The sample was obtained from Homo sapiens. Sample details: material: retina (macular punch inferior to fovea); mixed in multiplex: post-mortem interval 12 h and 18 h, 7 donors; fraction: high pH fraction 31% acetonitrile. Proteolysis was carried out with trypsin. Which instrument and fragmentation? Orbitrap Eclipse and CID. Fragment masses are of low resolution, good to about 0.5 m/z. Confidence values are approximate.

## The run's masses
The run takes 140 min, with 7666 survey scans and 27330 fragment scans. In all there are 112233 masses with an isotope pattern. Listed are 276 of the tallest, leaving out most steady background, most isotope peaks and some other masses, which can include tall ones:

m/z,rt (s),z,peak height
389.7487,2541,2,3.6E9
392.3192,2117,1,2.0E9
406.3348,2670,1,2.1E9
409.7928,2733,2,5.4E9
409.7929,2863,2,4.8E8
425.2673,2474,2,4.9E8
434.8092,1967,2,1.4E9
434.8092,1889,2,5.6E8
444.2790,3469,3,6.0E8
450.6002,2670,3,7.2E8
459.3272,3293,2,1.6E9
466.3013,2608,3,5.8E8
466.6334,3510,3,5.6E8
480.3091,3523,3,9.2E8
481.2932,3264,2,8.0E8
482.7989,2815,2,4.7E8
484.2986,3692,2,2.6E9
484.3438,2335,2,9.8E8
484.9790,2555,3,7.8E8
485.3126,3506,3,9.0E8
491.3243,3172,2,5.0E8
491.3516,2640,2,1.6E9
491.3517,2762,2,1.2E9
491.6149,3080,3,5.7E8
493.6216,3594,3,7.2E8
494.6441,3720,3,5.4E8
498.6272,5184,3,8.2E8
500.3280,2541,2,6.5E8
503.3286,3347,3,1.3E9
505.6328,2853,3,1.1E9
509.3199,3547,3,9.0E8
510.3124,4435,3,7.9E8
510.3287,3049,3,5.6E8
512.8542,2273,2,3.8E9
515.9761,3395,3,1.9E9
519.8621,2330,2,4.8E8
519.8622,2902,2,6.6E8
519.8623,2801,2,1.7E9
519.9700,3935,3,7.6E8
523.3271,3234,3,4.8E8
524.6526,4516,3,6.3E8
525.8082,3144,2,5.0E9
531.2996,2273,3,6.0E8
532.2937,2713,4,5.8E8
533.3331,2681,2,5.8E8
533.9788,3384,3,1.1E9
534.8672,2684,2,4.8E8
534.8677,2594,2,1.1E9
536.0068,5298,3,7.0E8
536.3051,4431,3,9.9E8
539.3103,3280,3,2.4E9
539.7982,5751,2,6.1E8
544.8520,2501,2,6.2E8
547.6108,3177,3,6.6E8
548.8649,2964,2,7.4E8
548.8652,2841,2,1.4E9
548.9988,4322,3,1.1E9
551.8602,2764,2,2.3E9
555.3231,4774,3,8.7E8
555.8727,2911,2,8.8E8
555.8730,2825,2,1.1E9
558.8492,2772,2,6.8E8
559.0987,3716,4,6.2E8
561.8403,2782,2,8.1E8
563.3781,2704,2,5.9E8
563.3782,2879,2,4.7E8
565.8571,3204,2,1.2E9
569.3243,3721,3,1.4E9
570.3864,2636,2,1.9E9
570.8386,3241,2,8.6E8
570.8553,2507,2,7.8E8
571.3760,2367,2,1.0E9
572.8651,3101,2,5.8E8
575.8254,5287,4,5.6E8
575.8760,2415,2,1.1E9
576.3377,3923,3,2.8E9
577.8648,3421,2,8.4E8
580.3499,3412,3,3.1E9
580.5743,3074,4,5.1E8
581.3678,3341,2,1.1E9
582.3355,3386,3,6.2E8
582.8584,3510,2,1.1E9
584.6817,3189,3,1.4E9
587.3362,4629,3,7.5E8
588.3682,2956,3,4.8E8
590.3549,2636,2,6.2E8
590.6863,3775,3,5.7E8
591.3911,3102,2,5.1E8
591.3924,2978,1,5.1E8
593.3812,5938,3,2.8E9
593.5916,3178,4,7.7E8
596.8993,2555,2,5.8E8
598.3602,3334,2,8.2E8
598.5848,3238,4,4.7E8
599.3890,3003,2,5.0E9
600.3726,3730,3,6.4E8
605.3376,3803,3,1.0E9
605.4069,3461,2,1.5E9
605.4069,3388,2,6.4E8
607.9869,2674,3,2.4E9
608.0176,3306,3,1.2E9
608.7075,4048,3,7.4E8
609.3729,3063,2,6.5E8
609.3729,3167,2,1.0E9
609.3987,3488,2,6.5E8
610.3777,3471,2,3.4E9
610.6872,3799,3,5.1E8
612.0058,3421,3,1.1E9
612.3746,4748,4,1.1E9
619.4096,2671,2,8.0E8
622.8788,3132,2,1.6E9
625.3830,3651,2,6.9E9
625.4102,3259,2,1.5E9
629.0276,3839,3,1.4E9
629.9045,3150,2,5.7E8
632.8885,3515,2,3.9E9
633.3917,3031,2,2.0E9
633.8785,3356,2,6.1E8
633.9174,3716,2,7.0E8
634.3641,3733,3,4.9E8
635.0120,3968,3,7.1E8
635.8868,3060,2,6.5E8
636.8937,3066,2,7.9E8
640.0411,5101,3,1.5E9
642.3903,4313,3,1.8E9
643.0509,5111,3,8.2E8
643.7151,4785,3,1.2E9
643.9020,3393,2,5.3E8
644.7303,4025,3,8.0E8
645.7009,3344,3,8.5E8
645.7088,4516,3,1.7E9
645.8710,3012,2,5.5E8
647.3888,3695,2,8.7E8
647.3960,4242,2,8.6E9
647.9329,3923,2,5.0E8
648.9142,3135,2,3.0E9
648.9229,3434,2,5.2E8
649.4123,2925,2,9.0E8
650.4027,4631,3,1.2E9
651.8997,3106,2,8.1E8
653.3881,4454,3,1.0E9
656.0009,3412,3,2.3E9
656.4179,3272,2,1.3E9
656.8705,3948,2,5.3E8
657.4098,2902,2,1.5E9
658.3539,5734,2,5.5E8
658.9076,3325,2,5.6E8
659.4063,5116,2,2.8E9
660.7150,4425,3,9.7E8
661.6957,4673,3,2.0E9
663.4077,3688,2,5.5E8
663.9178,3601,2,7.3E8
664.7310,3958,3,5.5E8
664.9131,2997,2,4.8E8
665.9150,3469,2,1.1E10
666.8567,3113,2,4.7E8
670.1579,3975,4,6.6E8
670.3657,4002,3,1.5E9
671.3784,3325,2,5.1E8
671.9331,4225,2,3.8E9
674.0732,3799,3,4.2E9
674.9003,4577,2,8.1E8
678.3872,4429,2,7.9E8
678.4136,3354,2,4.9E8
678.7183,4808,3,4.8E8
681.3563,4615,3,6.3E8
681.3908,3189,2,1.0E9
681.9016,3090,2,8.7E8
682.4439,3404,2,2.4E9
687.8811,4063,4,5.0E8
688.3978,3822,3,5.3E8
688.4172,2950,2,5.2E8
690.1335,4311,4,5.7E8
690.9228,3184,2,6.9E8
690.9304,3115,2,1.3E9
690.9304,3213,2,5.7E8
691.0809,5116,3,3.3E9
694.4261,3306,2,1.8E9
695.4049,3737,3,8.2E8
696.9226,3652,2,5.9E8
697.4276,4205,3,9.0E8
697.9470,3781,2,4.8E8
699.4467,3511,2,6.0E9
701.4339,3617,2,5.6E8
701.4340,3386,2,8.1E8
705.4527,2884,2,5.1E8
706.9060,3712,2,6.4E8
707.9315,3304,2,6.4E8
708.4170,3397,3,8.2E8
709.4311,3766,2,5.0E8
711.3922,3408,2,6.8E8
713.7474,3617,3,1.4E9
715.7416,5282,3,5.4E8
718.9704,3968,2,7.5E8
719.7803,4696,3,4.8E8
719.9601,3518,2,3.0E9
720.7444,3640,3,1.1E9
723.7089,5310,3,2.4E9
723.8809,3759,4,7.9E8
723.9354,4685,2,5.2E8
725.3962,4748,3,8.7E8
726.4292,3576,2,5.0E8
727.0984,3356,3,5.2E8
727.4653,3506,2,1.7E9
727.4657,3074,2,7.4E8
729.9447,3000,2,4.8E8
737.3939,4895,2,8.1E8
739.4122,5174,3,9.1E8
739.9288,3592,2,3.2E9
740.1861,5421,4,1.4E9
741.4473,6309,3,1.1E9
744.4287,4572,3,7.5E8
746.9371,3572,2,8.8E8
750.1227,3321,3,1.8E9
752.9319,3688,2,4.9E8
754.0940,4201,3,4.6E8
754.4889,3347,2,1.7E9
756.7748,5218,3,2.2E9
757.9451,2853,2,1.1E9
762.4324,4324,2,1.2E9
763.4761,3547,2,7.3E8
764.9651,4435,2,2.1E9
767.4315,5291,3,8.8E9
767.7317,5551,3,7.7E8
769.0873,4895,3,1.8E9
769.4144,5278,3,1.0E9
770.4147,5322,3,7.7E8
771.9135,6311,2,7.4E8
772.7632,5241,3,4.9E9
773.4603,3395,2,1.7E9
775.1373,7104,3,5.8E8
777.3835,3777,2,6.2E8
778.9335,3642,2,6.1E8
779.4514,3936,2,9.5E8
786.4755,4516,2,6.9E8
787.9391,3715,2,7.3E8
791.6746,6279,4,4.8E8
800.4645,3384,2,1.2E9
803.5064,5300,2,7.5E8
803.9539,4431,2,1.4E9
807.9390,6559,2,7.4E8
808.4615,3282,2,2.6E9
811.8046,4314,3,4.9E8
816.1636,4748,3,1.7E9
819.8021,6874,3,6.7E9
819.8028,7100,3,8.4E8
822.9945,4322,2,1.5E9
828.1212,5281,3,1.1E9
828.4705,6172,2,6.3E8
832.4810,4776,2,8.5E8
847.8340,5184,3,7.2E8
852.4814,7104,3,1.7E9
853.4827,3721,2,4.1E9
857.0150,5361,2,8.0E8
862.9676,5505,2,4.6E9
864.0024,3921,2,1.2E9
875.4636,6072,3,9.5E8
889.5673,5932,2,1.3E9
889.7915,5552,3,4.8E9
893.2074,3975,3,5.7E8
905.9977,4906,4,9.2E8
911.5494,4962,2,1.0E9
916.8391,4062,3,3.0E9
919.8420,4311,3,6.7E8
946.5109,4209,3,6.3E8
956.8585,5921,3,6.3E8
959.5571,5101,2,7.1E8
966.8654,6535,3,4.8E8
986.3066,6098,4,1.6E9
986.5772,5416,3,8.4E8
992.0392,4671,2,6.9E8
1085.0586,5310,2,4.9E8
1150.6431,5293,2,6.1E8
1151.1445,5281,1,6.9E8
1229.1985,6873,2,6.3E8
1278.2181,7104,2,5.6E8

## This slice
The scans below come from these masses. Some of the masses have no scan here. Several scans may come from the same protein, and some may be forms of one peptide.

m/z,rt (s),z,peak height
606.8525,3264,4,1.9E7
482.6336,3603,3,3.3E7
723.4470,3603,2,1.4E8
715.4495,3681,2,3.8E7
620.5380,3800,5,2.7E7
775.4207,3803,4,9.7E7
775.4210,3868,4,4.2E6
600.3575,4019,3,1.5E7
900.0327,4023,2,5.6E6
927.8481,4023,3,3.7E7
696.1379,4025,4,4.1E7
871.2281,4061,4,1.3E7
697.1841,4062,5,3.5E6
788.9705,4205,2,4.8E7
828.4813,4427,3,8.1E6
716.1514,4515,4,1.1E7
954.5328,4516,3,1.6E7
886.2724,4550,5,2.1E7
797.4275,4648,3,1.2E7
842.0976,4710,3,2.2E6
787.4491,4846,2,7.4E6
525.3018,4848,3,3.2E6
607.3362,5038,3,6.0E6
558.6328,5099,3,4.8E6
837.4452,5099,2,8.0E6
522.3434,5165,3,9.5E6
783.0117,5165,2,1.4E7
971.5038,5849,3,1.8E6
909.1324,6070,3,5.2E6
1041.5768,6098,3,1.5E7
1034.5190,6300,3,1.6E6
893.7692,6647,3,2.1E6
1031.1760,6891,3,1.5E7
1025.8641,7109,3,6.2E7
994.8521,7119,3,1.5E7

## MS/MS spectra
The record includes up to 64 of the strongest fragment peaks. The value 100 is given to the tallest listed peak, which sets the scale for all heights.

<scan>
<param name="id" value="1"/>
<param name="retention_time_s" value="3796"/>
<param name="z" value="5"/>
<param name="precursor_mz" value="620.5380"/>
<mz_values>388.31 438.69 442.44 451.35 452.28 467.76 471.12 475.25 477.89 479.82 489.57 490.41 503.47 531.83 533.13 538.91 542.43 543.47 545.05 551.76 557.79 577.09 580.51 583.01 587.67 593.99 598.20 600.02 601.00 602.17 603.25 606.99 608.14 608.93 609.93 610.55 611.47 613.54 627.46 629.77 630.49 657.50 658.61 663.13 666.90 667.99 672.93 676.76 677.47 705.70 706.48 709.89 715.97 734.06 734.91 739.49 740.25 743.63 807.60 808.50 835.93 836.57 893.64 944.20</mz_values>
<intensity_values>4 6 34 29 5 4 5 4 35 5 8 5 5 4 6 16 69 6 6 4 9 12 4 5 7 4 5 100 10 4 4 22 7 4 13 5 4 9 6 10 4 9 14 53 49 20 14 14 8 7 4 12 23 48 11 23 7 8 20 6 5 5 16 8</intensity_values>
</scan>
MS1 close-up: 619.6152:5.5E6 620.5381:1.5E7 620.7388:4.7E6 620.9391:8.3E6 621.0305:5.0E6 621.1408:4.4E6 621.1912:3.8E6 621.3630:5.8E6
Ions assigned: 442.44 (y2^2+); 451.35 (y1); 452.28 (y1 M+1); 477.89 (y3^2+); 542.43 (y4^2+); 577.09 (b7^2+ or y10-H2O^3+); 606.99 (y5^2+); 657.50 (y6^2+); 676.76 (b9^2+); 734.06 (b10^2+); 807.60 (b11^2+); 835.93 (b12^2+); 893.64 (b13^2+); 944.20 (b14^2+)
Best hit: (+304.21)-LYHSEAFTVNFGDTEEAK(+304.21)K(+304.21)
ID confidence: 0.99
Source protein: Alpha-1-antitrypsin (SERPINA1, P01009)

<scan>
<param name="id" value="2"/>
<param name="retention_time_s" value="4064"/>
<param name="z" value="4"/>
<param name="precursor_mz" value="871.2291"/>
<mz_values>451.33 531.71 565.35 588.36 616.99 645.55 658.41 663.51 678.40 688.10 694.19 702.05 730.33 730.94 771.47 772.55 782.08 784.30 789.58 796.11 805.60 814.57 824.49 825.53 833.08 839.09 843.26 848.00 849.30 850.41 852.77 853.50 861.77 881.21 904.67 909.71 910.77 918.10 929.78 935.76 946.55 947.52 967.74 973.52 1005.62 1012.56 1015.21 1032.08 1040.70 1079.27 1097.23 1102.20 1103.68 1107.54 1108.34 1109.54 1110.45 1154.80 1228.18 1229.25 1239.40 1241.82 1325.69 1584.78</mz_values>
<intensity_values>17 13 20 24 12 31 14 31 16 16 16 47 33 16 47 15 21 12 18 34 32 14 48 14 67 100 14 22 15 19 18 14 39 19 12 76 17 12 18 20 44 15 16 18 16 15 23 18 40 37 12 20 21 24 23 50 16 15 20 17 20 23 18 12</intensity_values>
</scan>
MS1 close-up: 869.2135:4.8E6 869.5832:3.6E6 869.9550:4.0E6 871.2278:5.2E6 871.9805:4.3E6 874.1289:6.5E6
Ions assigned: 451.33 (y1); 531.71 (b7^2+); 565.35 (y2); 588.36 (b8^2+); 616.99 (b9^2+); 645.55 (b10^2+); 658.41 (b3); 663.51 (y9^2+); 678.40 (y3); 694.19 (y18^3+); 702.05 (b11^2+); 730.33 (b12^2+); 771.47 (b4); 772.55 (b4 M+1); 796.11 (b13^2+); 824.49 (b14^2+); 833.08 (y13^2+); 850.41 (b5-H2O); 861.77 (y14^2+); 881.21 (b15^2+); 904.67 (y25^3+); 909.71 (b16^2+); 918.10 (y15^2+); 935.76 (b26^3+); 946.55 (y16^2+); 973.52 (b27^3+); 1005.62 (b6); 1015.21 (b19^2+); 1040.70 (y18^2+); 1079.27 (b20^2+); 1097.23 (y19^2+); 1239.40 (y23^2+); 1241.82 (b23^2+); 1325.69 (y9)
Best hit: (+304.21)-PQQLPHGLGGIGMGLGPGGQPIDANHLNK(+304.21)
ID confidence: 0.99
Source protein: Heterogeneous nuclear ribonucleoprotein M (HNRNPM, P52272)

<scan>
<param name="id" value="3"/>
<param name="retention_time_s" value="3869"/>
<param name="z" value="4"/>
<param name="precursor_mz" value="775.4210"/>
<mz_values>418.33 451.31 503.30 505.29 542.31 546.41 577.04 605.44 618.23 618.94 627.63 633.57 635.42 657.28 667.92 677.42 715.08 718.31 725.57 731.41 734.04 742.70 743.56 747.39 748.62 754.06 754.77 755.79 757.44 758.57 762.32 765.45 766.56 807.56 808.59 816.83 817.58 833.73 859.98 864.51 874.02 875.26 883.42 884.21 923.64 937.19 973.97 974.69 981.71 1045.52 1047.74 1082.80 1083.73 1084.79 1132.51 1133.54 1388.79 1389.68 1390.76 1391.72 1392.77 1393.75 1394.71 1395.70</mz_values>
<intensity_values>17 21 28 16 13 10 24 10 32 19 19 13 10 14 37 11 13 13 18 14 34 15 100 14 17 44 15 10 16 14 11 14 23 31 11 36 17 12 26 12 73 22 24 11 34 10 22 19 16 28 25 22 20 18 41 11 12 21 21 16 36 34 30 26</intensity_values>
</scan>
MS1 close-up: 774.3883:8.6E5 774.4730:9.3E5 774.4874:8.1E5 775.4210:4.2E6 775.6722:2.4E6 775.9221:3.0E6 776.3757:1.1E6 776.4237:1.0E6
Same neutral mass as scan 1, at another charge. Shared peaks include scan 1's b10^2+, b11^2+, y1 and y4^2+.
Ions assigned: 418.33 (b1); 451.31 (y1); 503.30 (b6^2+); 542.31 (y4^2+); 627.63 (b8^2+); 667.92 (b9-H2O^2+); 715.08 (y7^2+); 718.31 (b3); 734.04 (b10^2+); 743.56 (y8^2+); 807.56 (b11^2+); 816.83 (y9^2+); 874.02 (y10^2+); 923.64 (y11^2+); 973.97 (y12^2+); 1047.74 (y13^2+)
Best hit: (+304.21)-LYHSEAFTVNFGDTEEAK(+304.21)K(+304.21)
ID confidence: 0.99
Source protein: Alpha-1-antitrypsin (SERPINA1, P01009)

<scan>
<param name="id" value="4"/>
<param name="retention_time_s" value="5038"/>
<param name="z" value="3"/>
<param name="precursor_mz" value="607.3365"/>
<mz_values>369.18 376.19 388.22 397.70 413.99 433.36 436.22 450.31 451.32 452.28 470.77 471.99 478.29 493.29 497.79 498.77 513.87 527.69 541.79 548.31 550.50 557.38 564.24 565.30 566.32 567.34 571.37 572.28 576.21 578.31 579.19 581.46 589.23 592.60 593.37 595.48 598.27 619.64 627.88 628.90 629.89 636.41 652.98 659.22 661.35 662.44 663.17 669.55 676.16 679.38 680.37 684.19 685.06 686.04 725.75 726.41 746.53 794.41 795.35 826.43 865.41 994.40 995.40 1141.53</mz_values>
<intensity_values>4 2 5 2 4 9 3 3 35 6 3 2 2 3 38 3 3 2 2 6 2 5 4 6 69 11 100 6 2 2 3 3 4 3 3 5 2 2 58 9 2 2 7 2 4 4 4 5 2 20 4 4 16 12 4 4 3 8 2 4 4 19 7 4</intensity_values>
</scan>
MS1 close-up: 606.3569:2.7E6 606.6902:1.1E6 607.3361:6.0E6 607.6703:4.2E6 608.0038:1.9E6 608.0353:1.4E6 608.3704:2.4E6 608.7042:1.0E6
Ions assigned: 397.70 (b5^2+); 433.36 (b6^2+); 436.22 (b1); 451.32 (y1); 452.28 (y1 M+1); 478.29 (y5^2+); 493.29 (b2); 497.79 (b7^2+); 513.87 (y6^2+); 548.31 (y2-H2O); 566.32 (y2); 567.34 (y2 M+1); 571.37 (b8^2+); 578.31 (a3); 627.88 (b9^2+); 661.35 (y3-H2O); 679.38 (y3); 680.37 (y3 M+1); 685.06 (b10^2+); 794.41 (b5); 795.35 (b5 M+1); 826.43 (y4); 865.41 (b6); 994.40 (b7); 995.40 (b7 M+1); 1141.53 (b8)
Best hit: (+304.21)-MGIGMAEFLDK(+304.21)
ID confidence: 0.99
Source protein: Squalene synthase (FDFT1, P37268)

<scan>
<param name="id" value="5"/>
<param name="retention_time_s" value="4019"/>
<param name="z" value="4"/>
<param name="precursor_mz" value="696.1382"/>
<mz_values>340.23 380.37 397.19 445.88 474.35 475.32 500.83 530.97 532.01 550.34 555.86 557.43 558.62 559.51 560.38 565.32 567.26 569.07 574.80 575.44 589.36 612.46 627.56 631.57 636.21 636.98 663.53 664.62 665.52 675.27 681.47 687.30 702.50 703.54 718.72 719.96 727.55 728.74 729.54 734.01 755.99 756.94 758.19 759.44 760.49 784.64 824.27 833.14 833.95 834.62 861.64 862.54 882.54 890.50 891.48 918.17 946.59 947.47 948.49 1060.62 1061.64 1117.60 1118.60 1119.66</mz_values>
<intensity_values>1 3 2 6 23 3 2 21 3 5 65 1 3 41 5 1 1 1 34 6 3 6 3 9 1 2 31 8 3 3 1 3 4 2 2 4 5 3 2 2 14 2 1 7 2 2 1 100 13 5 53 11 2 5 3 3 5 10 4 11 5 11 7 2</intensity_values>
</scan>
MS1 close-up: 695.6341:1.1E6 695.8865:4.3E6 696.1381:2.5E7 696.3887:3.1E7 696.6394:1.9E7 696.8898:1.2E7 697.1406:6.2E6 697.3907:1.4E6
Against scan 2, the neutral mass is about 700.36 Da lighter. Recurring here: scan 2's y9^2+, y13^2+, y14^2+ and y16^2+. Shifted by that mass, divided by the ion's charge: scan 2's b14^2+ to 474.35 (b8^2+ here), b15^2+ to 530.97 (b9^2+ here), b16^2+ to 559.51 (b10^2+ here).
Ions assigned: 474.35 (b8^2+); 530.97 (b9^2+); 555.86 (y13^3+); 559.51 (b10^2+); 574.80 (y14^3+); 589.36 (b4); 631.57 (y16^3+); 663.53 (y9^2+); 702.50 (b5); 703.54 (b5 M+1); 719.96 (b14-H2O^2+); 755.99 (y11^2+); 759.44 (b6); 760.49 (b6 M+1); 784.64 (y12^2+); 833.14 (y13^2+); 861.64 (y14^2+); 890.50 (b7); 946.59 (y16^2+); 947.47 (b8); 948.49 (b8 M+1); 1060.62 (b9); 1061.64 (b9 M+1); 1117.60 (b10); 1118.60 (b10 M+1)
Best hit: (+304.21)-GLGGIGMGLGPGGQPIDANHLNK(+304.21)
ID confidence: 0.99
Source protein: Heterogeneous nuclear ribonucleoprotein M (HNRNPM, P52272)

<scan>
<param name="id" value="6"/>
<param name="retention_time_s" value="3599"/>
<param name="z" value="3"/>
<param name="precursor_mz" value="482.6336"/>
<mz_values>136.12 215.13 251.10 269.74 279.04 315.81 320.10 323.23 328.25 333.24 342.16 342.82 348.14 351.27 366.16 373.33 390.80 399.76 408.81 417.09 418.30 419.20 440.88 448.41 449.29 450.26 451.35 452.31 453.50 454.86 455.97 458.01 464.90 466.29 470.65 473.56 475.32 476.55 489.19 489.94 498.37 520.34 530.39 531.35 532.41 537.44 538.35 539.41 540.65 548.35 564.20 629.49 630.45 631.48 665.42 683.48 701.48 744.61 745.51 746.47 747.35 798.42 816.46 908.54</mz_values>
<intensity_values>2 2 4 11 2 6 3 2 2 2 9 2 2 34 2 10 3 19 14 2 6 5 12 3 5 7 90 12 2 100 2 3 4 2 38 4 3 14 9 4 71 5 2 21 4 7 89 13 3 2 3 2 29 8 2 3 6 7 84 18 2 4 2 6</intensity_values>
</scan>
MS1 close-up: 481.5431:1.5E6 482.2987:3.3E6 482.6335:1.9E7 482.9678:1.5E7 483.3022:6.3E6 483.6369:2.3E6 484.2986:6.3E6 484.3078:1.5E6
Ions assigned: 136.12 (Y immonium); 269.74 (y2^2+); 351.27 (y3^2+); 373.33 (b4^2+); 399.76 (y4-H2O^2+); 408.81 (y4^2+); 418.30 (b1); 451.35 (y1); 452.31 (y1 M+1); 454.86 (b5^2+); 476.55 (prec-H2O^3+); 489.19 (b6-H2O^2+); 498.37 (b6^2+); 520.34 (y2-H2O); 531.35 (b2); 532.41 (b2 M+1); 538.35 (y2); 539.41 (y2 M+1); 630.45 (b3); 631.48 (b3 M+1); 683.48 (y3-H2O); 701.48 (y3); 745.51 (b4); 746.47 (b4 M+1); 798.42 (y4-H2O); 816.46 (y4); 908.54 (b5)
Best hit: (+304.21)-ILVDYSK(+304.21)
ID confidence: 0.99
Source protein: Glucose-6-phosphate isomerase (GPI, P06744)

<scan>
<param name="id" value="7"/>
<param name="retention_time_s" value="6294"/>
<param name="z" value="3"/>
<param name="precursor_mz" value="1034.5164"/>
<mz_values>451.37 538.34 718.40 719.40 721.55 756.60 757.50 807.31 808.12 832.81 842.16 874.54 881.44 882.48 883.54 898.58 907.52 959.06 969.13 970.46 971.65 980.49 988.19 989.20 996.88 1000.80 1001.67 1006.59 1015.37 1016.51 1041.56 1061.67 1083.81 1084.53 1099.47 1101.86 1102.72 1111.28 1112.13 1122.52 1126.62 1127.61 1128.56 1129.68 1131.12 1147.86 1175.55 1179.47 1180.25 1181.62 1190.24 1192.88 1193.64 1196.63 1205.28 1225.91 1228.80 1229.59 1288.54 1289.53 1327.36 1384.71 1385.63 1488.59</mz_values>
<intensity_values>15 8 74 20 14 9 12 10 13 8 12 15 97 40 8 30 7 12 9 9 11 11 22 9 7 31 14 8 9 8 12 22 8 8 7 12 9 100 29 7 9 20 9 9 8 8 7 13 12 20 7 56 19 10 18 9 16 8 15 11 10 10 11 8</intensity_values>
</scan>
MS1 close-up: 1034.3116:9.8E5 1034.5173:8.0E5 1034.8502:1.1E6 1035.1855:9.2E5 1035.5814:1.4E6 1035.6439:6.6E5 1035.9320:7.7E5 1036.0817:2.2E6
Ions assigned: no ion series assigned
Best hit: no reliable match

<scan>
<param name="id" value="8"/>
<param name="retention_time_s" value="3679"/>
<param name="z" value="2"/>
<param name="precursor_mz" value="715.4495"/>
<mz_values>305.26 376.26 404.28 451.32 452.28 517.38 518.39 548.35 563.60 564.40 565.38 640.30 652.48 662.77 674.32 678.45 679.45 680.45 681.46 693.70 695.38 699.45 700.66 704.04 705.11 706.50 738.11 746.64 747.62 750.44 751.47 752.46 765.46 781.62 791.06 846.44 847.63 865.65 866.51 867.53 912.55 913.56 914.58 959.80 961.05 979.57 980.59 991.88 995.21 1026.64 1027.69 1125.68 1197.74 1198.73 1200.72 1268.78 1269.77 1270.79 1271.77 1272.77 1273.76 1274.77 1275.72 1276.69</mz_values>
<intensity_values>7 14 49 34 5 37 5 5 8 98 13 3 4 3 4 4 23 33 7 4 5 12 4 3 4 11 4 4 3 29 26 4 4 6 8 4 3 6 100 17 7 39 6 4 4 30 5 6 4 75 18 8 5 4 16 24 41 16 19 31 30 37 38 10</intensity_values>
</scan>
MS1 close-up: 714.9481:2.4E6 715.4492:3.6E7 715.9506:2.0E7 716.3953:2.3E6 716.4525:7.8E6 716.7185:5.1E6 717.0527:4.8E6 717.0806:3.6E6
Ions assigned: 376.26 (a1); 404.28 (b1); 451.32 (y1); 452.28 (y1 M+1); 517.38 (b2); 518.39 (b2 M+1); 564.40 (y2); 565.38 (y2 M+1); 652.48 (a3); 679.45 (y3); 680.45 (b3); 681.46 (b3 M+1); 706.50 (prec-H2O^2+); 750.44 (y4); 866.51 (b5); 867.53 (b5 M+1); 913.56 (y5); 914.58 (y5 M+1); 979.57 (b6); 980.59 (b6 M+1); 1026.64 (y6); 1027.69 (y6 M+1)
Best hit: (+304.21)-VLYADIK(+304.21)
ID confidence: 0.99
Source protein: Heterogeneous nuclear ribonucleoprotein M (HNRNPM, P52272)

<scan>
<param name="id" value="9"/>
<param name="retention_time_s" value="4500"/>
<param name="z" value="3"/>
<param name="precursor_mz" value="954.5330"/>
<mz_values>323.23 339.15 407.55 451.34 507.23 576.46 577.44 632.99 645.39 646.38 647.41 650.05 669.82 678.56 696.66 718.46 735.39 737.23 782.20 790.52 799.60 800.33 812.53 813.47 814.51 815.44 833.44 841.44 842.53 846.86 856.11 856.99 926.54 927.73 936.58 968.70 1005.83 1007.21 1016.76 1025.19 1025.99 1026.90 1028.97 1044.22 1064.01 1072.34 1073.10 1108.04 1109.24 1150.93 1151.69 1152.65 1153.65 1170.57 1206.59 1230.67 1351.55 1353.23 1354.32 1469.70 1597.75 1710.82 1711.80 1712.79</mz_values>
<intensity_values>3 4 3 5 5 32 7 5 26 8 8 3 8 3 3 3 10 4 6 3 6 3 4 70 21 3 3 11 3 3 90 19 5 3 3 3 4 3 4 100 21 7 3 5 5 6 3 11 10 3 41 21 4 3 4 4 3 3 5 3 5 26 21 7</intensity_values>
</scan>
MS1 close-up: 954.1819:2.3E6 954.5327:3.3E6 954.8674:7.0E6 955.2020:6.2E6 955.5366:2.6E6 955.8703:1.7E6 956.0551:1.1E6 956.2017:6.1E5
Ions assigned: 323.23 (y3^2+); 451.34 (y1); 576.46 (y8^2+); 632.99 (y9^2+); 645.39 (y3); 646.38 (y3 M+1); 735.39 (b10^2+); 790.52 (b11-H2O^2+); 799.60 (b11^2+); 813.47 (y5); 814.51 (y5 M+1); 846.86 (b12-H2O^2+); 856.11 (b12^2+); 926.54 (y6); 927.73 (y6 M+1); 968.70 (b14^2+); 1025.19 (b15^2+); 1151.69 (y8); 1152.65 (y8 M+1); 1170.57 (a7); 1469.70 (b10); 1597.75 (b11); 1710.82 (b12); 1711.80 (b12 M+1)
Best hit: (+304.21)-SQYVC(+57.02)QQTGLQIPQLPAPPK(+304.21)
ID confidence: 0.90
Source protein: MICOS complex subunit MIC13 (MICOS13, Q5XKP0)

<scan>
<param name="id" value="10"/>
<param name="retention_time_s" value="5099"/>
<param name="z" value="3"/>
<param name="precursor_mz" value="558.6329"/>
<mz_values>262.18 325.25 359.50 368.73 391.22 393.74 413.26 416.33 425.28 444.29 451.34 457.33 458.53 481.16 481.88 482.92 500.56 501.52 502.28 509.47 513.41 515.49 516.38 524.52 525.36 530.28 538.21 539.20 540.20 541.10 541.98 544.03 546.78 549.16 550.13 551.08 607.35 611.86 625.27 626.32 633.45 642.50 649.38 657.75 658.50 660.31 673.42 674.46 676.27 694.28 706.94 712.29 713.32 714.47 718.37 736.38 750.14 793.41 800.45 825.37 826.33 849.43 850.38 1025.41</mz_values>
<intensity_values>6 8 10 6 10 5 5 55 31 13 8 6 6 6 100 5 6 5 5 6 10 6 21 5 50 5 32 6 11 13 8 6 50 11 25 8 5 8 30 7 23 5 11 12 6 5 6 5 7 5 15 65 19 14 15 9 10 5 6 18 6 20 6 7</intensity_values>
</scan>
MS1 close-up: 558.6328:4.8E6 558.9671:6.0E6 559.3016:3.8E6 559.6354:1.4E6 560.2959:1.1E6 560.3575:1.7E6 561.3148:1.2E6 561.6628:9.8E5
Ions assigned: 262.18 (y2); 391.22 (y3 or a1); 413.26 (y7^2+); 425.28 (b5^2+); 481.88 (b6^2+); 513.41 (y9^2+); 516.38 (b7-H2O^2+); 525.36 (b7^2+); 538.21 (y4); 539.20 (y4 M+1); 550.13 (b2); 551.08 (b2 M+1); 625.27 (y5); 626.32 (y5 M+1); 633.45 (b9-H2O^2+); 642.50 (b9^2+); 649.38 (b3); 694.28 (y6-H2O); 706.94 (b10^2+); 712.29 (y6); 713.32 (y6 M+1); 718.37 (b4-H2O); 736.38 (b4); 825.37 (y7); 826.33 (y7 M+1); 849.43 (b5); 850.38 (b5 M+1); 1025.41 (y9)
Best hit: (+304.21)-NMVSILSSFESR
ID confidence: 0.99
Source protein: Exocyst complex component 7 (EXOC7, Q9UPT5)

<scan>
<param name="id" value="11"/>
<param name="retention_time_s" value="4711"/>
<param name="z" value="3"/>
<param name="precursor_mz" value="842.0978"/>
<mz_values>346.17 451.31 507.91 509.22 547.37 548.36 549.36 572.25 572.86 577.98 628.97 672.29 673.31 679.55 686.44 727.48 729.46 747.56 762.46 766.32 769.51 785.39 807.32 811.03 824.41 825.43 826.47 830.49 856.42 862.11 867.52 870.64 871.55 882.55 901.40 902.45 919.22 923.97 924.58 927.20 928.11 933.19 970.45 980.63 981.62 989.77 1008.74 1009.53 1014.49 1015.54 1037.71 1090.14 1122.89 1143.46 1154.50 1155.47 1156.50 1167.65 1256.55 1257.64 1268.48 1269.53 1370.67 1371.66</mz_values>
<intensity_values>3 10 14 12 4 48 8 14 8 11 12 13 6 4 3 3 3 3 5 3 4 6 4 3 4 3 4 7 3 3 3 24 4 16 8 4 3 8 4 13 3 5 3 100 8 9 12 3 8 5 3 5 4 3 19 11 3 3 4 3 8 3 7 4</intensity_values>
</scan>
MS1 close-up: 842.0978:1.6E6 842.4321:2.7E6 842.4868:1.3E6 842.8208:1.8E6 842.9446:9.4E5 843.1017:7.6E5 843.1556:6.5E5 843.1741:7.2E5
Ions assigned: 346.17 (y3); 451.31 (b5^2+); 507.91 (b6^2+); 509.22 (y4); 572.25 (b7^2+); 577.98 (y10^2+); 628.97 (b8^2+); 672.29 (y5); 673.31 (y5 M+1); 785.39 (y6); 830.49 (b4); 856.42 (y7); 870.64 (b13^2+); 901.40 (b5); 902.45 (b5 M+1); 927.20 (b14^2+); 970.45 (y8); 1008.74 (b15^2+); 1014.49 (b6); 1015.54 (b6 M+1); 1090.14 (b16^2+); 1143.46 (b7); 1154.50 (y10); 1155.47 (y10 M+1); 1256.55 (b8); 1257.64 (b8 M+1); 1268.48 (y11); 1269.53 (y11 M+1); 1370.67 (b9); 1371.66 (b9 M+1)
Best hit: (+304.21)-FYSQAIELNPSNAIYYGNR
ID confidence: 0.99
Source protein: Serine/threonine-protein phosphatase 5 (PPP5C, P53041)

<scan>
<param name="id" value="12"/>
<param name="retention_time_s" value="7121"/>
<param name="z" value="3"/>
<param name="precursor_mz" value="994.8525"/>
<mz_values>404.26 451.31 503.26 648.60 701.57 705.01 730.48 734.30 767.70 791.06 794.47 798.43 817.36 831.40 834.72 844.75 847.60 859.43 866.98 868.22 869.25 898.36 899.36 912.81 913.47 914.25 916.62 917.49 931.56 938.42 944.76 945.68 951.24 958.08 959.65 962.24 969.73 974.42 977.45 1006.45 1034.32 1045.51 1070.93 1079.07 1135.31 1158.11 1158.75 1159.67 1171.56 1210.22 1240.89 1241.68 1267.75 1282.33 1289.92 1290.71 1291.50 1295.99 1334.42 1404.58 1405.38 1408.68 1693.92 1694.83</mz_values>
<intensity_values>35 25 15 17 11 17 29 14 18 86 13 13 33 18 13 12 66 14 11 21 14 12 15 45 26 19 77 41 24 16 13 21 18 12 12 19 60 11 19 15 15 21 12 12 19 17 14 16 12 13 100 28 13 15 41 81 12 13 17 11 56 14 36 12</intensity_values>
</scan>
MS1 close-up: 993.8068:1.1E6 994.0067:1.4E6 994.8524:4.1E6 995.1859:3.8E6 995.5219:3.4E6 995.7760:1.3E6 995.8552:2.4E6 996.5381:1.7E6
Ions assigned: 404.26 (y4); 503.26 (y5); 730.48 (y7); 791.06 (b12^2+); 844.75 (y16^2+); 847.60 (b13^2+); 859.43 (y8); 912.81 (b14^2+); 916.62 (y9); 917.49 (y9 M+1); 969.73 (b15^2+); 1034.32 (b16^2+); 1045.51 (y10); 1158.11 (y22^2+); 1240.89 (b20^2+); 1267.75 (a9); 1408.68 (b10); 1693.92 (b13); 1694.83 (b13 M+1)
Best hit: (+304.21)-TFDSLIQDALDGLMLEGENIVSAAR
ID confidence: 0.99
Source protein: Exocyst complex component 7 (EXOC7, Q9UPT5)

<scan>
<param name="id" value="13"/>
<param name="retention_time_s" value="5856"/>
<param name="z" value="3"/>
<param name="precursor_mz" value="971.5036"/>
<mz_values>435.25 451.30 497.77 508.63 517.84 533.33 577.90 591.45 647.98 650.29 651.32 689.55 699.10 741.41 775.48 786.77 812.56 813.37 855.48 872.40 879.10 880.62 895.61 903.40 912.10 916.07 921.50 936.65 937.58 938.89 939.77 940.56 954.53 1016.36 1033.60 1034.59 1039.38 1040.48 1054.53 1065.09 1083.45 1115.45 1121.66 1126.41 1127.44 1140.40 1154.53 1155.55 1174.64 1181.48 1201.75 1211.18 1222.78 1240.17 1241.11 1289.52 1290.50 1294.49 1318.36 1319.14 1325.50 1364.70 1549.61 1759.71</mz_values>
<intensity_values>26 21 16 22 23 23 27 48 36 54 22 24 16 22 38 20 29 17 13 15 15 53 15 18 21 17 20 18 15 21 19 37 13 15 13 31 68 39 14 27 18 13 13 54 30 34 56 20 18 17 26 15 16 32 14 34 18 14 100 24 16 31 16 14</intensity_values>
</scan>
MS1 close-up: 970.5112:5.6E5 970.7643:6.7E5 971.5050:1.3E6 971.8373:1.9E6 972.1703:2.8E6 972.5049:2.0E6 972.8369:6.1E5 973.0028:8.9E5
Ions assigned: 577.90 (y15^3+); 591.45 (b8^2+); 647.98 (b9^2+); 650.29 (y6); 651.32 (y6 M+1); 812.56 (b12^2+); 813.37 (y7); 903.40 (b6-H2O); 921.50 (b6); 1034.59 (b7); 1039.38 (y9); 1040.48 (y9 M+1); 1126.41 (y10); 1127.44 (y10 M+1); 1154.53 (y20^2+); 1181.48 (b8); 1201.75 (y21-H2O^2+); 1289.52 (y11); 1290.50 (y11 M+1)
Best hit: (+304.21)-STLIN(+0.98)SLFLTDLYSPEYPGPSHR
ID confidence: 0.90
Source protein: Septin-7 (SEPTIN7, Q16181)

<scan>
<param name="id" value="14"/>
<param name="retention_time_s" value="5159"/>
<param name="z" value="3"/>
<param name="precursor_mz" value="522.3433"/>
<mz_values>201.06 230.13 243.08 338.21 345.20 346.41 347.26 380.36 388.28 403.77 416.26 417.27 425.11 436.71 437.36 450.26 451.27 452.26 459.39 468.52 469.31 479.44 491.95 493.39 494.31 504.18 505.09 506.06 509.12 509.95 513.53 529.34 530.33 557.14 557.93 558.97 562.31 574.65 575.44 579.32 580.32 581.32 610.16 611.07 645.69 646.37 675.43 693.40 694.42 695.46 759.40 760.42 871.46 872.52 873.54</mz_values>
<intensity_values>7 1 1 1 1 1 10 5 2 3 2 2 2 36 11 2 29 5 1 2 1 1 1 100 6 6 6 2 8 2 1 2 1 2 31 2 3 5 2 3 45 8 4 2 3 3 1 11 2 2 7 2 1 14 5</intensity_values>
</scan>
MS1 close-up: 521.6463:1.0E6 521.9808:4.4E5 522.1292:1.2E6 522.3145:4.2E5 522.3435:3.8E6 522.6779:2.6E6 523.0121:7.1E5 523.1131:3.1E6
Ions assigned: 347.26 (y3^2+); 380.36 (b4^2+); 403.77 (y4^2+); 436.71 (b5^2+); 451.27 (y1); 452.26 (y1 M+1); 493.39 (b6^2+); 557.93 (b7^2+); 562.31 (y2-H2O); 580.32 (y2); 646.37 (b3); 693.40 (y3); 694.42 (y3 M+1); 759.40 (b4); 760.42 (b4 M+1); 872.52 (b5); 873.54 (b5 M+1)
Best hit: (+304.21)-VIEILIEK(+304.21)
ID confidence: 0.99
Source protein: WD repeat-containing protein 7 (WDR7, Q9Y4E6)

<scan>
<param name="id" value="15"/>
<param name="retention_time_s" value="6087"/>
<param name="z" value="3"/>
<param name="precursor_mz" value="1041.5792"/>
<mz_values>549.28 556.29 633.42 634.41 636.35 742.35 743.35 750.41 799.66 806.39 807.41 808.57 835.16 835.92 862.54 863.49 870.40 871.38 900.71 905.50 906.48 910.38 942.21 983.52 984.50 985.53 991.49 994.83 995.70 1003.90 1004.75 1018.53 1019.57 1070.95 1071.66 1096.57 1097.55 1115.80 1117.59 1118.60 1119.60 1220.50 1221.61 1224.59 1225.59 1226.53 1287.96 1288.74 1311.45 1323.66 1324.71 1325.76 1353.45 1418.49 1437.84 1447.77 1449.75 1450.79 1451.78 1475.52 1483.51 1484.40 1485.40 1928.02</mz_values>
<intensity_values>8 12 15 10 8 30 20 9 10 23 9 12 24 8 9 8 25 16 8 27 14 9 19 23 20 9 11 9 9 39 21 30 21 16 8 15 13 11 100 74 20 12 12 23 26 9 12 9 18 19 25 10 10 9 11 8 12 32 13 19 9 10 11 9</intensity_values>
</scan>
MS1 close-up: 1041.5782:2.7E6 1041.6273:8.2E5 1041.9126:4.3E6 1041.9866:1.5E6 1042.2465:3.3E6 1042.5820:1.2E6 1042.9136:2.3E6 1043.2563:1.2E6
Ions assigned: 549.28 (b2); 556.29 (y4); 742.35 (y6); 799.66 (b13-H2O^2+); 806.39 (b5); 807.41 (b5 M+1); 808.57 (b13^2+); 835.16 (b14-H2O^2+); 870.40 (y7); 871.38 (y7 M+1); 900.71 (b15^2+); 905.50 (b6); 906.48 (b6 M+1); 983.52 (y8); 1003.90 (y18^2+); 1018.53 (b7); 1019.57 (b7 M+1); 1096.57 (y9); 1117.59 (b8); 1118.60 (b8 M+1); 1224.59 (y10); 1287.96 (y24^2+); 1323.66 (y11); 1418.49 (b24^2+)
Best hit: (+304.21)-EDGSIVIVPATQTAIVQLLQGEHMLR
ID confidence: 0.99
Source protein: WD repeat-containing protein 7 (WDR7, Q9Y4E6)

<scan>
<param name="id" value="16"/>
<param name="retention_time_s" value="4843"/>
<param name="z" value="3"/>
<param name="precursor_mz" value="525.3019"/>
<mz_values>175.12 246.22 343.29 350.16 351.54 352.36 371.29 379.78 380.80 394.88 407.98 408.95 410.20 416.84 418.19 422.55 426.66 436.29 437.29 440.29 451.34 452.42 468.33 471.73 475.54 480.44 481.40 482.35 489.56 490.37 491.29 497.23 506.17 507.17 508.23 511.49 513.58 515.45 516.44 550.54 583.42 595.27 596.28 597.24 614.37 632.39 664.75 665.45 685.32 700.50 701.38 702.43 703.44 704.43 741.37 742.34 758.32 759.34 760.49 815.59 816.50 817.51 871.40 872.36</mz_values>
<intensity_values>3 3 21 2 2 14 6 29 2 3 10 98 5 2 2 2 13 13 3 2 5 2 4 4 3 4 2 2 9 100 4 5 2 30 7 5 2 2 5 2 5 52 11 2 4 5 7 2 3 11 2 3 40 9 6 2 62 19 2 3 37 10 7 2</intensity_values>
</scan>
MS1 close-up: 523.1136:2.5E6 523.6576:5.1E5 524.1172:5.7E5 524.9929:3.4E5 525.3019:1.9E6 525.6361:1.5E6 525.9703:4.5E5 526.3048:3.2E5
Ions assigned: 175.12 (y1); 246.22 (y2); 352.36 (b4^2+); 379.78 (y6^2+); 408.95 (b5^2+); 418.19 (b1); 436.29 (y7^2+); 471.73 (y8^2+); 490.37 (b6^2+); 506.17 (y4-H2O); 507.17 (y4-NH3); 508.23 (y4-NH3 M+1); 583.42 (b8^2+); 595.27 (y5); 596.28 (y5 M+1); 614.37 (b3-H2O); 632.39 (b3); 700.50 (b10^2+); 703.44 (b4); 704.43 (b4 M+1); 758.32 (y6); 759.34 (y6 M+1); 816.50 (b5); 817.51 (b5 M+1); 871.40 (y7); 872.36 (y7 M+1)
Best hit: (+304.21)-LITAIYADYAR
ID confidence: 0.99
Source protein: WD repeat-containing protein 11 (WDR11, Q9BZH6)

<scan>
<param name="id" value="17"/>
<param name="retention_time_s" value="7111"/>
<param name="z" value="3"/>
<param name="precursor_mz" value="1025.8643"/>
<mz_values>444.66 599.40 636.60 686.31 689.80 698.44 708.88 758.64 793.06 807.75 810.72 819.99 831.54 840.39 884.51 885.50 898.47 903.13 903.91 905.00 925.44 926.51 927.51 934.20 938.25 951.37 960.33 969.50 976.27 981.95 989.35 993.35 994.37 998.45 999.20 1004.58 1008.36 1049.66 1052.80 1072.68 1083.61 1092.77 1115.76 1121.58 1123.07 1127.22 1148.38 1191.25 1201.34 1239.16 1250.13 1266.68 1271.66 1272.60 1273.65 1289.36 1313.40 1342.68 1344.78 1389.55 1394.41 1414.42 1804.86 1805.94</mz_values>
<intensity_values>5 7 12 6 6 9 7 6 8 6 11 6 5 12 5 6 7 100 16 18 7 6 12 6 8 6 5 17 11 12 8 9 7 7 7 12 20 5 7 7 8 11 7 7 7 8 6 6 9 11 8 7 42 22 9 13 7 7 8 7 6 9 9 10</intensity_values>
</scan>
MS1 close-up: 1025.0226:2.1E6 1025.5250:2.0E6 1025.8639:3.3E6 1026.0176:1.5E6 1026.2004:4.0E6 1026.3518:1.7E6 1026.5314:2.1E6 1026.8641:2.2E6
Ions assigned: 599.40 (y5); 636.60 (y11^2+); 698.44 (y6); 810.72 (b12^2+); 831.54 (b5); 898.47 (y8); 903.13 (b14^2+); 1123.07 (y20^2+); 1239.16 (b20^2+); 1271.66 (y11); 1272.60 (y11 M+1); 1342.68 (y12); 1804.86 (b14); 1805.94 (b14 M+1)
Best hit: (+304.21)-GLDLQGFLNDLENAPEFSIVVLHAC(+57.02)
ID confidence: 0.90
Source protein: Aspartate aminotransferase, cytoplasmic (GOT1, P17174)

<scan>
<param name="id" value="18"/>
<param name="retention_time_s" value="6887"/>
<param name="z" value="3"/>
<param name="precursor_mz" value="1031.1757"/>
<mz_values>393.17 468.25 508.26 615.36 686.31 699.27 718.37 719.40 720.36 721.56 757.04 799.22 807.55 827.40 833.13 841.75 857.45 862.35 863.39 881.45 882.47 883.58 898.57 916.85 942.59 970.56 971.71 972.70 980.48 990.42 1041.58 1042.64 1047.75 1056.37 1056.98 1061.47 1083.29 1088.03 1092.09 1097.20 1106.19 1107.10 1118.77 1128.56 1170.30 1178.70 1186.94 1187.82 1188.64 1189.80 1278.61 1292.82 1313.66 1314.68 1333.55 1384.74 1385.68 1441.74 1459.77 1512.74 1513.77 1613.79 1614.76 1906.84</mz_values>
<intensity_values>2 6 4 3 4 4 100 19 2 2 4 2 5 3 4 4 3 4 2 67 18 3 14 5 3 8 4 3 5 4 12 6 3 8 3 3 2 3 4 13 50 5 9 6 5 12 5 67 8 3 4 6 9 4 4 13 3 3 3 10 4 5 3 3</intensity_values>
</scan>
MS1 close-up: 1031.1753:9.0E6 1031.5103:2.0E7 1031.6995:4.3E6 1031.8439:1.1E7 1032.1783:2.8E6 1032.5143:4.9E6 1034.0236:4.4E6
Ions assigned: 393.17 (y3); 468.25 (b1); 508.26 (y4); 615.36 (b2); 686.31 (b3); 718.37 (y6); 719.40 (y6 M+1); 757.04 (b14^2+); 807.55 (b15^2+); 857.45 (b5); 881.45 (y7); 882.47 (y7 M+1); 898.57 (b17-H2O^2+); 970.56 (b6); 971.71 (b6 M+1); 980.48 (y8); 1041.58 (b7); 1042.64 (b7 M+1); 1061.47 (y21^2+); 1097.20 (b20-H2O^2+); 1106.19 (b20^2+); 1128.56 (b8); 1178.70 (b21-H2O^2+); 1187.82 (b21^2+); 1278.61 (y10); 1292.82 (b23^2+); 1313.66 (b11); 1314.68 (b11 M+1); 1384.74 (b12); 1385.68 (b12 M+1); 1441.74 (b13); 1512.74 (b14); 1513.77 (b14 M+1); 1613.79 (b15); 1614.76 (b15 M+1); 1906.84 (y18)
Best hit: (+304.21)-YFAGNLASGGAAGATSLC(+47.98)FVYPLDFAR
ID confidence: 0.85
Source protein: ADP/ATP translocase 1 (SLC25A4, P12235) (or a close relative)

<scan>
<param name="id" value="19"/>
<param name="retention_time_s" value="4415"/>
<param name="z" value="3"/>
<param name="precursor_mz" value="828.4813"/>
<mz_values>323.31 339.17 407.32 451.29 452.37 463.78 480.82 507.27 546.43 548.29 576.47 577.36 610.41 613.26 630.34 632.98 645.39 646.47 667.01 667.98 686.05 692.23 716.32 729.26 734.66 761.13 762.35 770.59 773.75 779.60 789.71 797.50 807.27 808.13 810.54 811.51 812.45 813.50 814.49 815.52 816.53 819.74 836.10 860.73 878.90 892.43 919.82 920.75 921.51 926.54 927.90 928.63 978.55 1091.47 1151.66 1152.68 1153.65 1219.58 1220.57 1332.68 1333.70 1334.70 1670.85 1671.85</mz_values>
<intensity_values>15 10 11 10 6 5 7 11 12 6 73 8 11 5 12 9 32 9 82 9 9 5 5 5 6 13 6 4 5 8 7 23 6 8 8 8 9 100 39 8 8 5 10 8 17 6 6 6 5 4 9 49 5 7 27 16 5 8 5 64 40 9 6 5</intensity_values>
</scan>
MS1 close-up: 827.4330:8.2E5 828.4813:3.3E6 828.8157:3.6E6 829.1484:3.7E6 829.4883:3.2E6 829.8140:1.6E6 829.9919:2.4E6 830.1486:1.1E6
Compared with scan 9, the neutral mass is about 378.16 Da lighter. Recurring here: that scan's y1, y3, y3^2+, y5, y6, y8, y8^2+ and y9^2+. Moved by the same mass, divided by the ion's charge: scan 9's b10 to 1091.47 (b7 here), b10^2+ to 546.43 (b7^2+ here), b11 to 1219.58 (b8 here), b11^2+ to 610.41 (b8^2+ here), b12 to 1332.68 (b9 here).
Ions assigned: 323.31 (y3^2+); 407.32 (y5^2+); 451.29 (y1); 463.78 (y6^2+); 546.43 (b7^2+); 548.29 (y2); 576.47 (y8^2+); 610.41 (b8^2+); 632.98 (y9^2+); 645.39 (y3); 646.47 (y3 M+1); 667.01 (b9^2+); 692.23 (b3); 716.32 (y4); 770.59 (b11-H2O^2+); 779.60 (b11^2+); 813.50 (y5); 814.49 (y5 M+1); 836.10 (b12^2+); 926.54 (y6); 978.55 (b6); 1091.47 (b7); 1151.66 (y8); 1152.68 (y8 M+1); 1219.58 (b8); 1220.57 (b8 M+1); 1332.68 (b9); 1333.70 (b9 M+1); 1670.85 (b12); 1671.85 (b12 M+1)
Best hit: (+304.21)-VC(+57.02)QQTGLQIPQLPAPPK(+304.21)
ID confidence: 0.99
Source protein: MICOS complex subunit MIC13 (MICOS13, Q5XKP0)

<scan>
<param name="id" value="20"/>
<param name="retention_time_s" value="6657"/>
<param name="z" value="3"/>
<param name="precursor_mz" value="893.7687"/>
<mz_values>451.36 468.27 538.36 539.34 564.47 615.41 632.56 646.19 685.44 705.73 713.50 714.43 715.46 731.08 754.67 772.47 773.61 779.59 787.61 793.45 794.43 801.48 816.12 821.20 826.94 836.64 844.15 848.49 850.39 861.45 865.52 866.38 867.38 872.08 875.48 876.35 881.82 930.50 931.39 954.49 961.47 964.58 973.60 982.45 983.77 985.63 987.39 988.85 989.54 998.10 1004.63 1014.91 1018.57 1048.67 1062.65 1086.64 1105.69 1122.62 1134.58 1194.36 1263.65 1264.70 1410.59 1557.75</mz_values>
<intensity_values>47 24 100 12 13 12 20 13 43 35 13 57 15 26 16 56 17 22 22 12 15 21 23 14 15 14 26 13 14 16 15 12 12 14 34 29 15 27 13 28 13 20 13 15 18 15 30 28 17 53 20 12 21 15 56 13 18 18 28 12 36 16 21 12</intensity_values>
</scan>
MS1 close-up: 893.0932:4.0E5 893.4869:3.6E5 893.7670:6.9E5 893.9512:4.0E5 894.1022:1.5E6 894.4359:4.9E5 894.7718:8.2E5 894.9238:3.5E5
Ions assigned: 451.36 (y1); 468.27 (b1); 538.36 (y2); 539.34 (y2 M+1); 615.41 (b2); 632.56 (b8^2+); 685.44 (y3); 705.73 (b9^2+); 714.43 (b3); 715.46 (b3 M+1); 772.47 (y4); 779.59 (b10^2+); 801.48 (b4); 875.48 (y12^2+); 930.50 (b5); 931.39 (b5 M+1); 954.49 (b13^2+ or y6-NH3); 983.77 (y14^2+); 987.39 (b6); 998.10 (b14^2+); 1062.65 (b15-H2O^2+); 1122.62 (y7); 1134.58 (b7); 1263.65 (b8); 1264.70 (b8 M+1); 1410.59 (b9); 1557.75 (b10)
Best hit: (+304.21)-YFVSEGFEFFC(+47.98)AQSFSK(+304.21)
ID confidence: 0.55
Source protein: Aspartate aminotransferase, cytoplasmic (GOT1, P17174), if the peptide is right

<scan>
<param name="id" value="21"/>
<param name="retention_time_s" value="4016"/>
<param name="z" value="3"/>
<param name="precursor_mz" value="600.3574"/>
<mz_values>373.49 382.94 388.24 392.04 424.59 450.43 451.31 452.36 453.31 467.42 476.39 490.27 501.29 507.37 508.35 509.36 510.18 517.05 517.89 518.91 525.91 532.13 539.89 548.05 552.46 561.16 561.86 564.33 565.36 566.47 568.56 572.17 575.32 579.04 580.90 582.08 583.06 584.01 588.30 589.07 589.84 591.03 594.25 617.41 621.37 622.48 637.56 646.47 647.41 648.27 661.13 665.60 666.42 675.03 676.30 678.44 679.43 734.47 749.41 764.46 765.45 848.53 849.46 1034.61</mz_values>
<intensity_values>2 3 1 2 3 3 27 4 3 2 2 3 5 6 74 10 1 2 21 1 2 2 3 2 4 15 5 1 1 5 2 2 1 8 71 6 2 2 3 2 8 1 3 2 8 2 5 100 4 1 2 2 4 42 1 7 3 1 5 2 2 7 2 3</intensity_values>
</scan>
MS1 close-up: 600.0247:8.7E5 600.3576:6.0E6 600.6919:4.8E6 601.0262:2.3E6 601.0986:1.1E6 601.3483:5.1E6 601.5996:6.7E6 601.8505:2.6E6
Ions assigned: 451.31 (y1); 452.36 (y1 M+1); 501.29 (b2-H2O); 508.35 (y2); 509.36 (y2 M+1); 517.89 (b7^2+); 561.16 (b8^2+); 580.90 (b9-H2O^2+); 589.84 (b9^2+); 621.37 (y3); 646.47 (b10^2+); 675.03 (b11^2+); 678.44 (y4); 679.43 (y4 M+1); 749.41 (b4); 765.45 (y5); 848.53 (b5); 849.46 (b5 M+1); 1034.61 (b7)
Best hit: (+304.21)-TLMVVGESGLGK(+304.21)
ID confidence: 0.99
Source protein: Septin-7 (SEPTIN7, Q16181) (or a close relative)

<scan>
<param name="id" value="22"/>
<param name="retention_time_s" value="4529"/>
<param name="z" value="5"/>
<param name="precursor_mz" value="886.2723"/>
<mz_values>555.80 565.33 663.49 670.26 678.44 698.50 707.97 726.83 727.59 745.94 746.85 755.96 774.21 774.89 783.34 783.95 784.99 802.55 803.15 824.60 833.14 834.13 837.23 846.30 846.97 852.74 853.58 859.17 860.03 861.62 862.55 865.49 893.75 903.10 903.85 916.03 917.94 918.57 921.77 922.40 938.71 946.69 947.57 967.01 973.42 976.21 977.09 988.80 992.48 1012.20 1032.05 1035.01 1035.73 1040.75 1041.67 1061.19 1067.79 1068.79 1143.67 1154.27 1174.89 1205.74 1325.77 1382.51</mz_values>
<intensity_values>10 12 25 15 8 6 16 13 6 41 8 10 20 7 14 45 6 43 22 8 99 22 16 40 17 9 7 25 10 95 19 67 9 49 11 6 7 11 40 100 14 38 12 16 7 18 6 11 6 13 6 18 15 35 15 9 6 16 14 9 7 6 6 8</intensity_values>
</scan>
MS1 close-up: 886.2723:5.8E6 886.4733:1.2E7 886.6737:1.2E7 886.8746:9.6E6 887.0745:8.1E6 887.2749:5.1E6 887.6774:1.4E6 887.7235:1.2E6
Against scan 2, the neutral mass is about 945.44 Da heavier. Recurring here: scan 2's y3, y9, y9^2+, y13^2+, y14^2+, y15^2+, y16^2+ and y18^2+. Moved by the same mass, divided by the ion's charge: scan 2's b8^2+ to 1061.19 (b16^2+ here), b11^2+ to 1174.89 (b19^2+ here), b16^2+ to 1382.51 (b24^2+ here).
Ions assigned: 565.33 (y2); 663.49 (y9^2+); 678.44 (y3); 745.94 (b18^3+); 755.96 (y11^2+); 802.55 (b11^2+ or b20^3+); 833.14 (y13^2+); 846.30 (b21^3+); 859.17 (b12^2+); 861.62 (y14^2+); 865.49 (b22^3+); 903.10 (b23^3+); 917.94 (y15^2+); 921.77 (b24^3+); 946.69 (y16^2+); 973.42 (b26^3+); 976.21 (b14^2+); 1012.20 (y17^2+); 1035.01 (b28^3+); 1040.75 (y18^2+); 1061.19 (b16^2+); 1154.27 (y21^2+); 1174.89 (b19^2+); 1325.77 (y9); 1382.51 (b24^2+)
Best hit: (+304.21)-GDFFPPERPQQLPHGLGGIGMGLGPGGQPIDANHLNK(+304.21)
ID confidence: 0.99
Source protein: Heterogeneous nuclear ribonucleoprotein M (HNRNPM, P52272)

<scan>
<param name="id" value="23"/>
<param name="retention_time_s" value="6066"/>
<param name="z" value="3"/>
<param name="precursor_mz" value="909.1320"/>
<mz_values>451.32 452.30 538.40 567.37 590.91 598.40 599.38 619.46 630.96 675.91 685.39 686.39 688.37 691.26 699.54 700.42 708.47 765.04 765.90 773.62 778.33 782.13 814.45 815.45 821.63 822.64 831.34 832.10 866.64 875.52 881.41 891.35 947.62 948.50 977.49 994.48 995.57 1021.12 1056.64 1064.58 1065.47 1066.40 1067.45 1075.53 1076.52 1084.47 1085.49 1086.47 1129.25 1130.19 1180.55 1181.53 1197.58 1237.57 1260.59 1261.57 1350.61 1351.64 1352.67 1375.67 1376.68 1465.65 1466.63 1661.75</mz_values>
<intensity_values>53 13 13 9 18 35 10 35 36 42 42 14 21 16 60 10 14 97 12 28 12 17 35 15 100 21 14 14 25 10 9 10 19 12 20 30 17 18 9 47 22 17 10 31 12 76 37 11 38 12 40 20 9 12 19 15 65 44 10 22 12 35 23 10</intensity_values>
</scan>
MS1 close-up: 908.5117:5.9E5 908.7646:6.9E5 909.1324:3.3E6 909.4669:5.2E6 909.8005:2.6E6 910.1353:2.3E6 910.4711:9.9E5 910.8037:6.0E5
Ions assigned: 451.32 (y1); 452.30 (y1 M+1); 590.91 (b6^2+); 598.40 (y2); 599.38 (y2 M+1); 619.46 (b7^2+); 630.96 (y8^2+); 675.91 (b8^2+); 685.39 (y3); 686.39 (y3 M+1); 688.37 (y9^2+); 773.62 (y11^2+); 782.13 (b10^2+); 814.45 (y4); 815.45 (y4 M+1); 831.34 (b11^2+); 866.64 (y12^2+); 881.41 (b4); 947.62 (b13-H2O^2+); 977.49 (y5); 994.48 (b5); 995.57 (b5 M+1); 1021.12 (b14^2+); 1064.58 (y6); 1065.47 (y6 M+1); 1129.25 (b16-H2O^2+); 1180.55 (b6); 1181.53 (b6 M+1); 1237.57 (b7); 1260.59 (y8); 1261.57 (y8 M+1); 1350.61 (b8); 1351.64 (b8 M+1); 1375.67 (y9); 1376.68 (y9 M+1); 1465.65 (b9); 1466.63 (b9 M+1); 1661.75 (b11)
Best hit: (+304.21)-WTEC(+57.02)LWGIDPVSYESFK(+304.21)
ID confidence: 0.99
Source protein: Oxysterol-binding protein-related protein 2 (OSBPL2, Q9H1P3)

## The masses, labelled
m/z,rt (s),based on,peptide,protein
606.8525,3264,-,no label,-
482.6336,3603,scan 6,(+304.21)-ILVDYSK(+304.21),GPI
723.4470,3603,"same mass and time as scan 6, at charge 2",(+304.21)-ILVDYSK(+304.21),GPI
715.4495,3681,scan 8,(+304.21)-VLYADIK(+304.21),HNRNPM
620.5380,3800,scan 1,(+304.21)-LYHSEAFTVNFGDTEEAK(+304.21)K(+304.21),SERPINA1
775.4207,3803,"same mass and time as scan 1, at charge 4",(+304.21)-LYHSEAFTVNFGDTEEAK(+304.21)K(+304.21),SERPINA1
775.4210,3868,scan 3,(+304.21)-LYHSEAFTVNFGDTEEAK(+304.21)K(+304.21),SERPINA1
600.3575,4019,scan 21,(+304.21)-TLMVVGESGLGK(+304.21),SEPTIN7 (or a close relative)
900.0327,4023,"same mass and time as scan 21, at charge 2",(+304.21)-TLMVVGESGLGK(+304.21),SEPTIN7 (or a close relative)
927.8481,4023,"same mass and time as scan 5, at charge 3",(+304.21)-GLGGIGMGLGPGGQPIDANHLNK(+304.21),HNRNPM
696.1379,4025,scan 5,(+304.21)-GLGGIGMGLGPGGQPIDANHLNK(+304.21),HNRNPM
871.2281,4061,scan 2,(+304.21)-PQQLPHGLGGIGMGLGPGGQPIDANHLNK(+304.21),HNRNPM
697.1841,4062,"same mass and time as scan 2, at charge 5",(+304.21)-PQQLPHGLGGIGMGLGPGGQPIDANHLNK(+304.21),HNRNPM
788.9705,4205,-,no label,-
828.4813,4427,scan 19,(+304.21)-VC(+57.02)QQTGLQIPQLPAPPK(+304.21),MICOS13
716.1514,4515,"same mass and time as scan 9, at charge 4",(+304.21)-SQYVC(+57.02)QQTGLQIPQLPAPPK(+304.21),MICOS13
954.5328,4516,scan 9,(+304.21)-SQYVC(+57.02)QQTGLQIPQLPAPPK(+304.21),MICOS13
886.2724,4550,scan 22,(+304.21)-GDFFPPERPQQLPHGLGGIGMGLGPGGQPIDANHLNK(+304.21),HNRNPM
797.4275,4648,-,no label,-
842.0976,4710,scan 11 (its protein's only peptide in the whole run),(+304.21)-FYSQAIELNPSNAIYYGNR,PPP5C (rests on one peptide)
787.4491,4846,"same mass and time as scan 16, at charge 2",(+304.21)-LITAIYADYAR,WDR11
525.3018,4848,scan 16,(+304.21)-LITAIYADYAR,WDR11
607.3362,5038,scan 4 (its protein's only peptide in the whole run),(+304.21)-MGIGMAEFLDK(+304.21),FDFT1 (rests on one peptide)
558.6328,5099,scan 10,(+304.21)-NMVSILSSFESR,EXOC7
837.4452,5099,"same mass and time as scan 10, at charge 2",(+304.21)-NMVSILSSFESR,EXOC7
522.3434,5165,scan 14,(+304.21)-VIEILIEK(+304.21),WDR7
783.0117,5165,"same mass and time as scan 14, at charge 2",(+304.21)-VIEILIEK(+304.21),WDR7
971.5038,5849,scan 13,(+304.21)-STLIN(+0.98)SLFLTDLYSPEYPGPSHR,SEPTIN7
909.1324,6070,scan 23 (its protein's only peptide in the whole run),(+304.21)-WTEC(+57.02)LWGIDPVSYESFK(+304.21),OSBPL2 (rests on one peptide)
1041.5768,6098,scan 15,(+304.21)-EDGSIVIVPATQTAIVQLLQGEHMLR,WDR7
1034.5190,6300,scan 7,no label,-
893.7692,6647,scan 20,(+304.21)-YFVSEGFEFFC(+47.98)AQSFSK(+304.21) (uncertain),"GOT1, if the peptide is right"
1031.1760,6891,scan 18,(+304.21)-YFAGNLASGGAAGATSLC(+47.98)FVYPLDFAR,SLC25A4 (or a close relative)
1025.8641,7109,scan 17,(+304.21)-GLDLQGFLNDLENAPEFSIVVLHAC(+57.02),GOT1
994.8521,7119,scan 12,(+304.21)-TFDSLIQDALDGLMLEGENIVSAAR,EXOC7

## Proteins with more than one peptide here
- Scans 2, 5, 8 and 22: 4 peptides of Heterogeneous nuclear ribonucleoprotein M (HNRNPM, P52272). These scans cover residues 286-322 and 679-685 of its 730 residues.
- Scans 9 and 19: 2 peptides of MICOS complex subunit MIC13 (MICOS13, Q5XKP0). These scans cover residues 56-75 of its 118 residues.
- Scans 10 and 12: 2 peptides of Exocyst complex component 7 (EXOC7, Q9UPT5). These scans cover residues 41-52 and 394-418 of its 735 residues.
- Scans 13 and 21: 2 peptides of Septin-7 (SEPTIN7, Q16181). These scans cover residues 52-86 of its 437 residues. 1 of the peptides could also come from a close relative.
- Scans 14 and 15: 2 peptides of WD repeat-containing protein 7 (WDR7, Q9Y4E6). These scans cover residues 426-451 and 1309-1316 of its 1490 residues.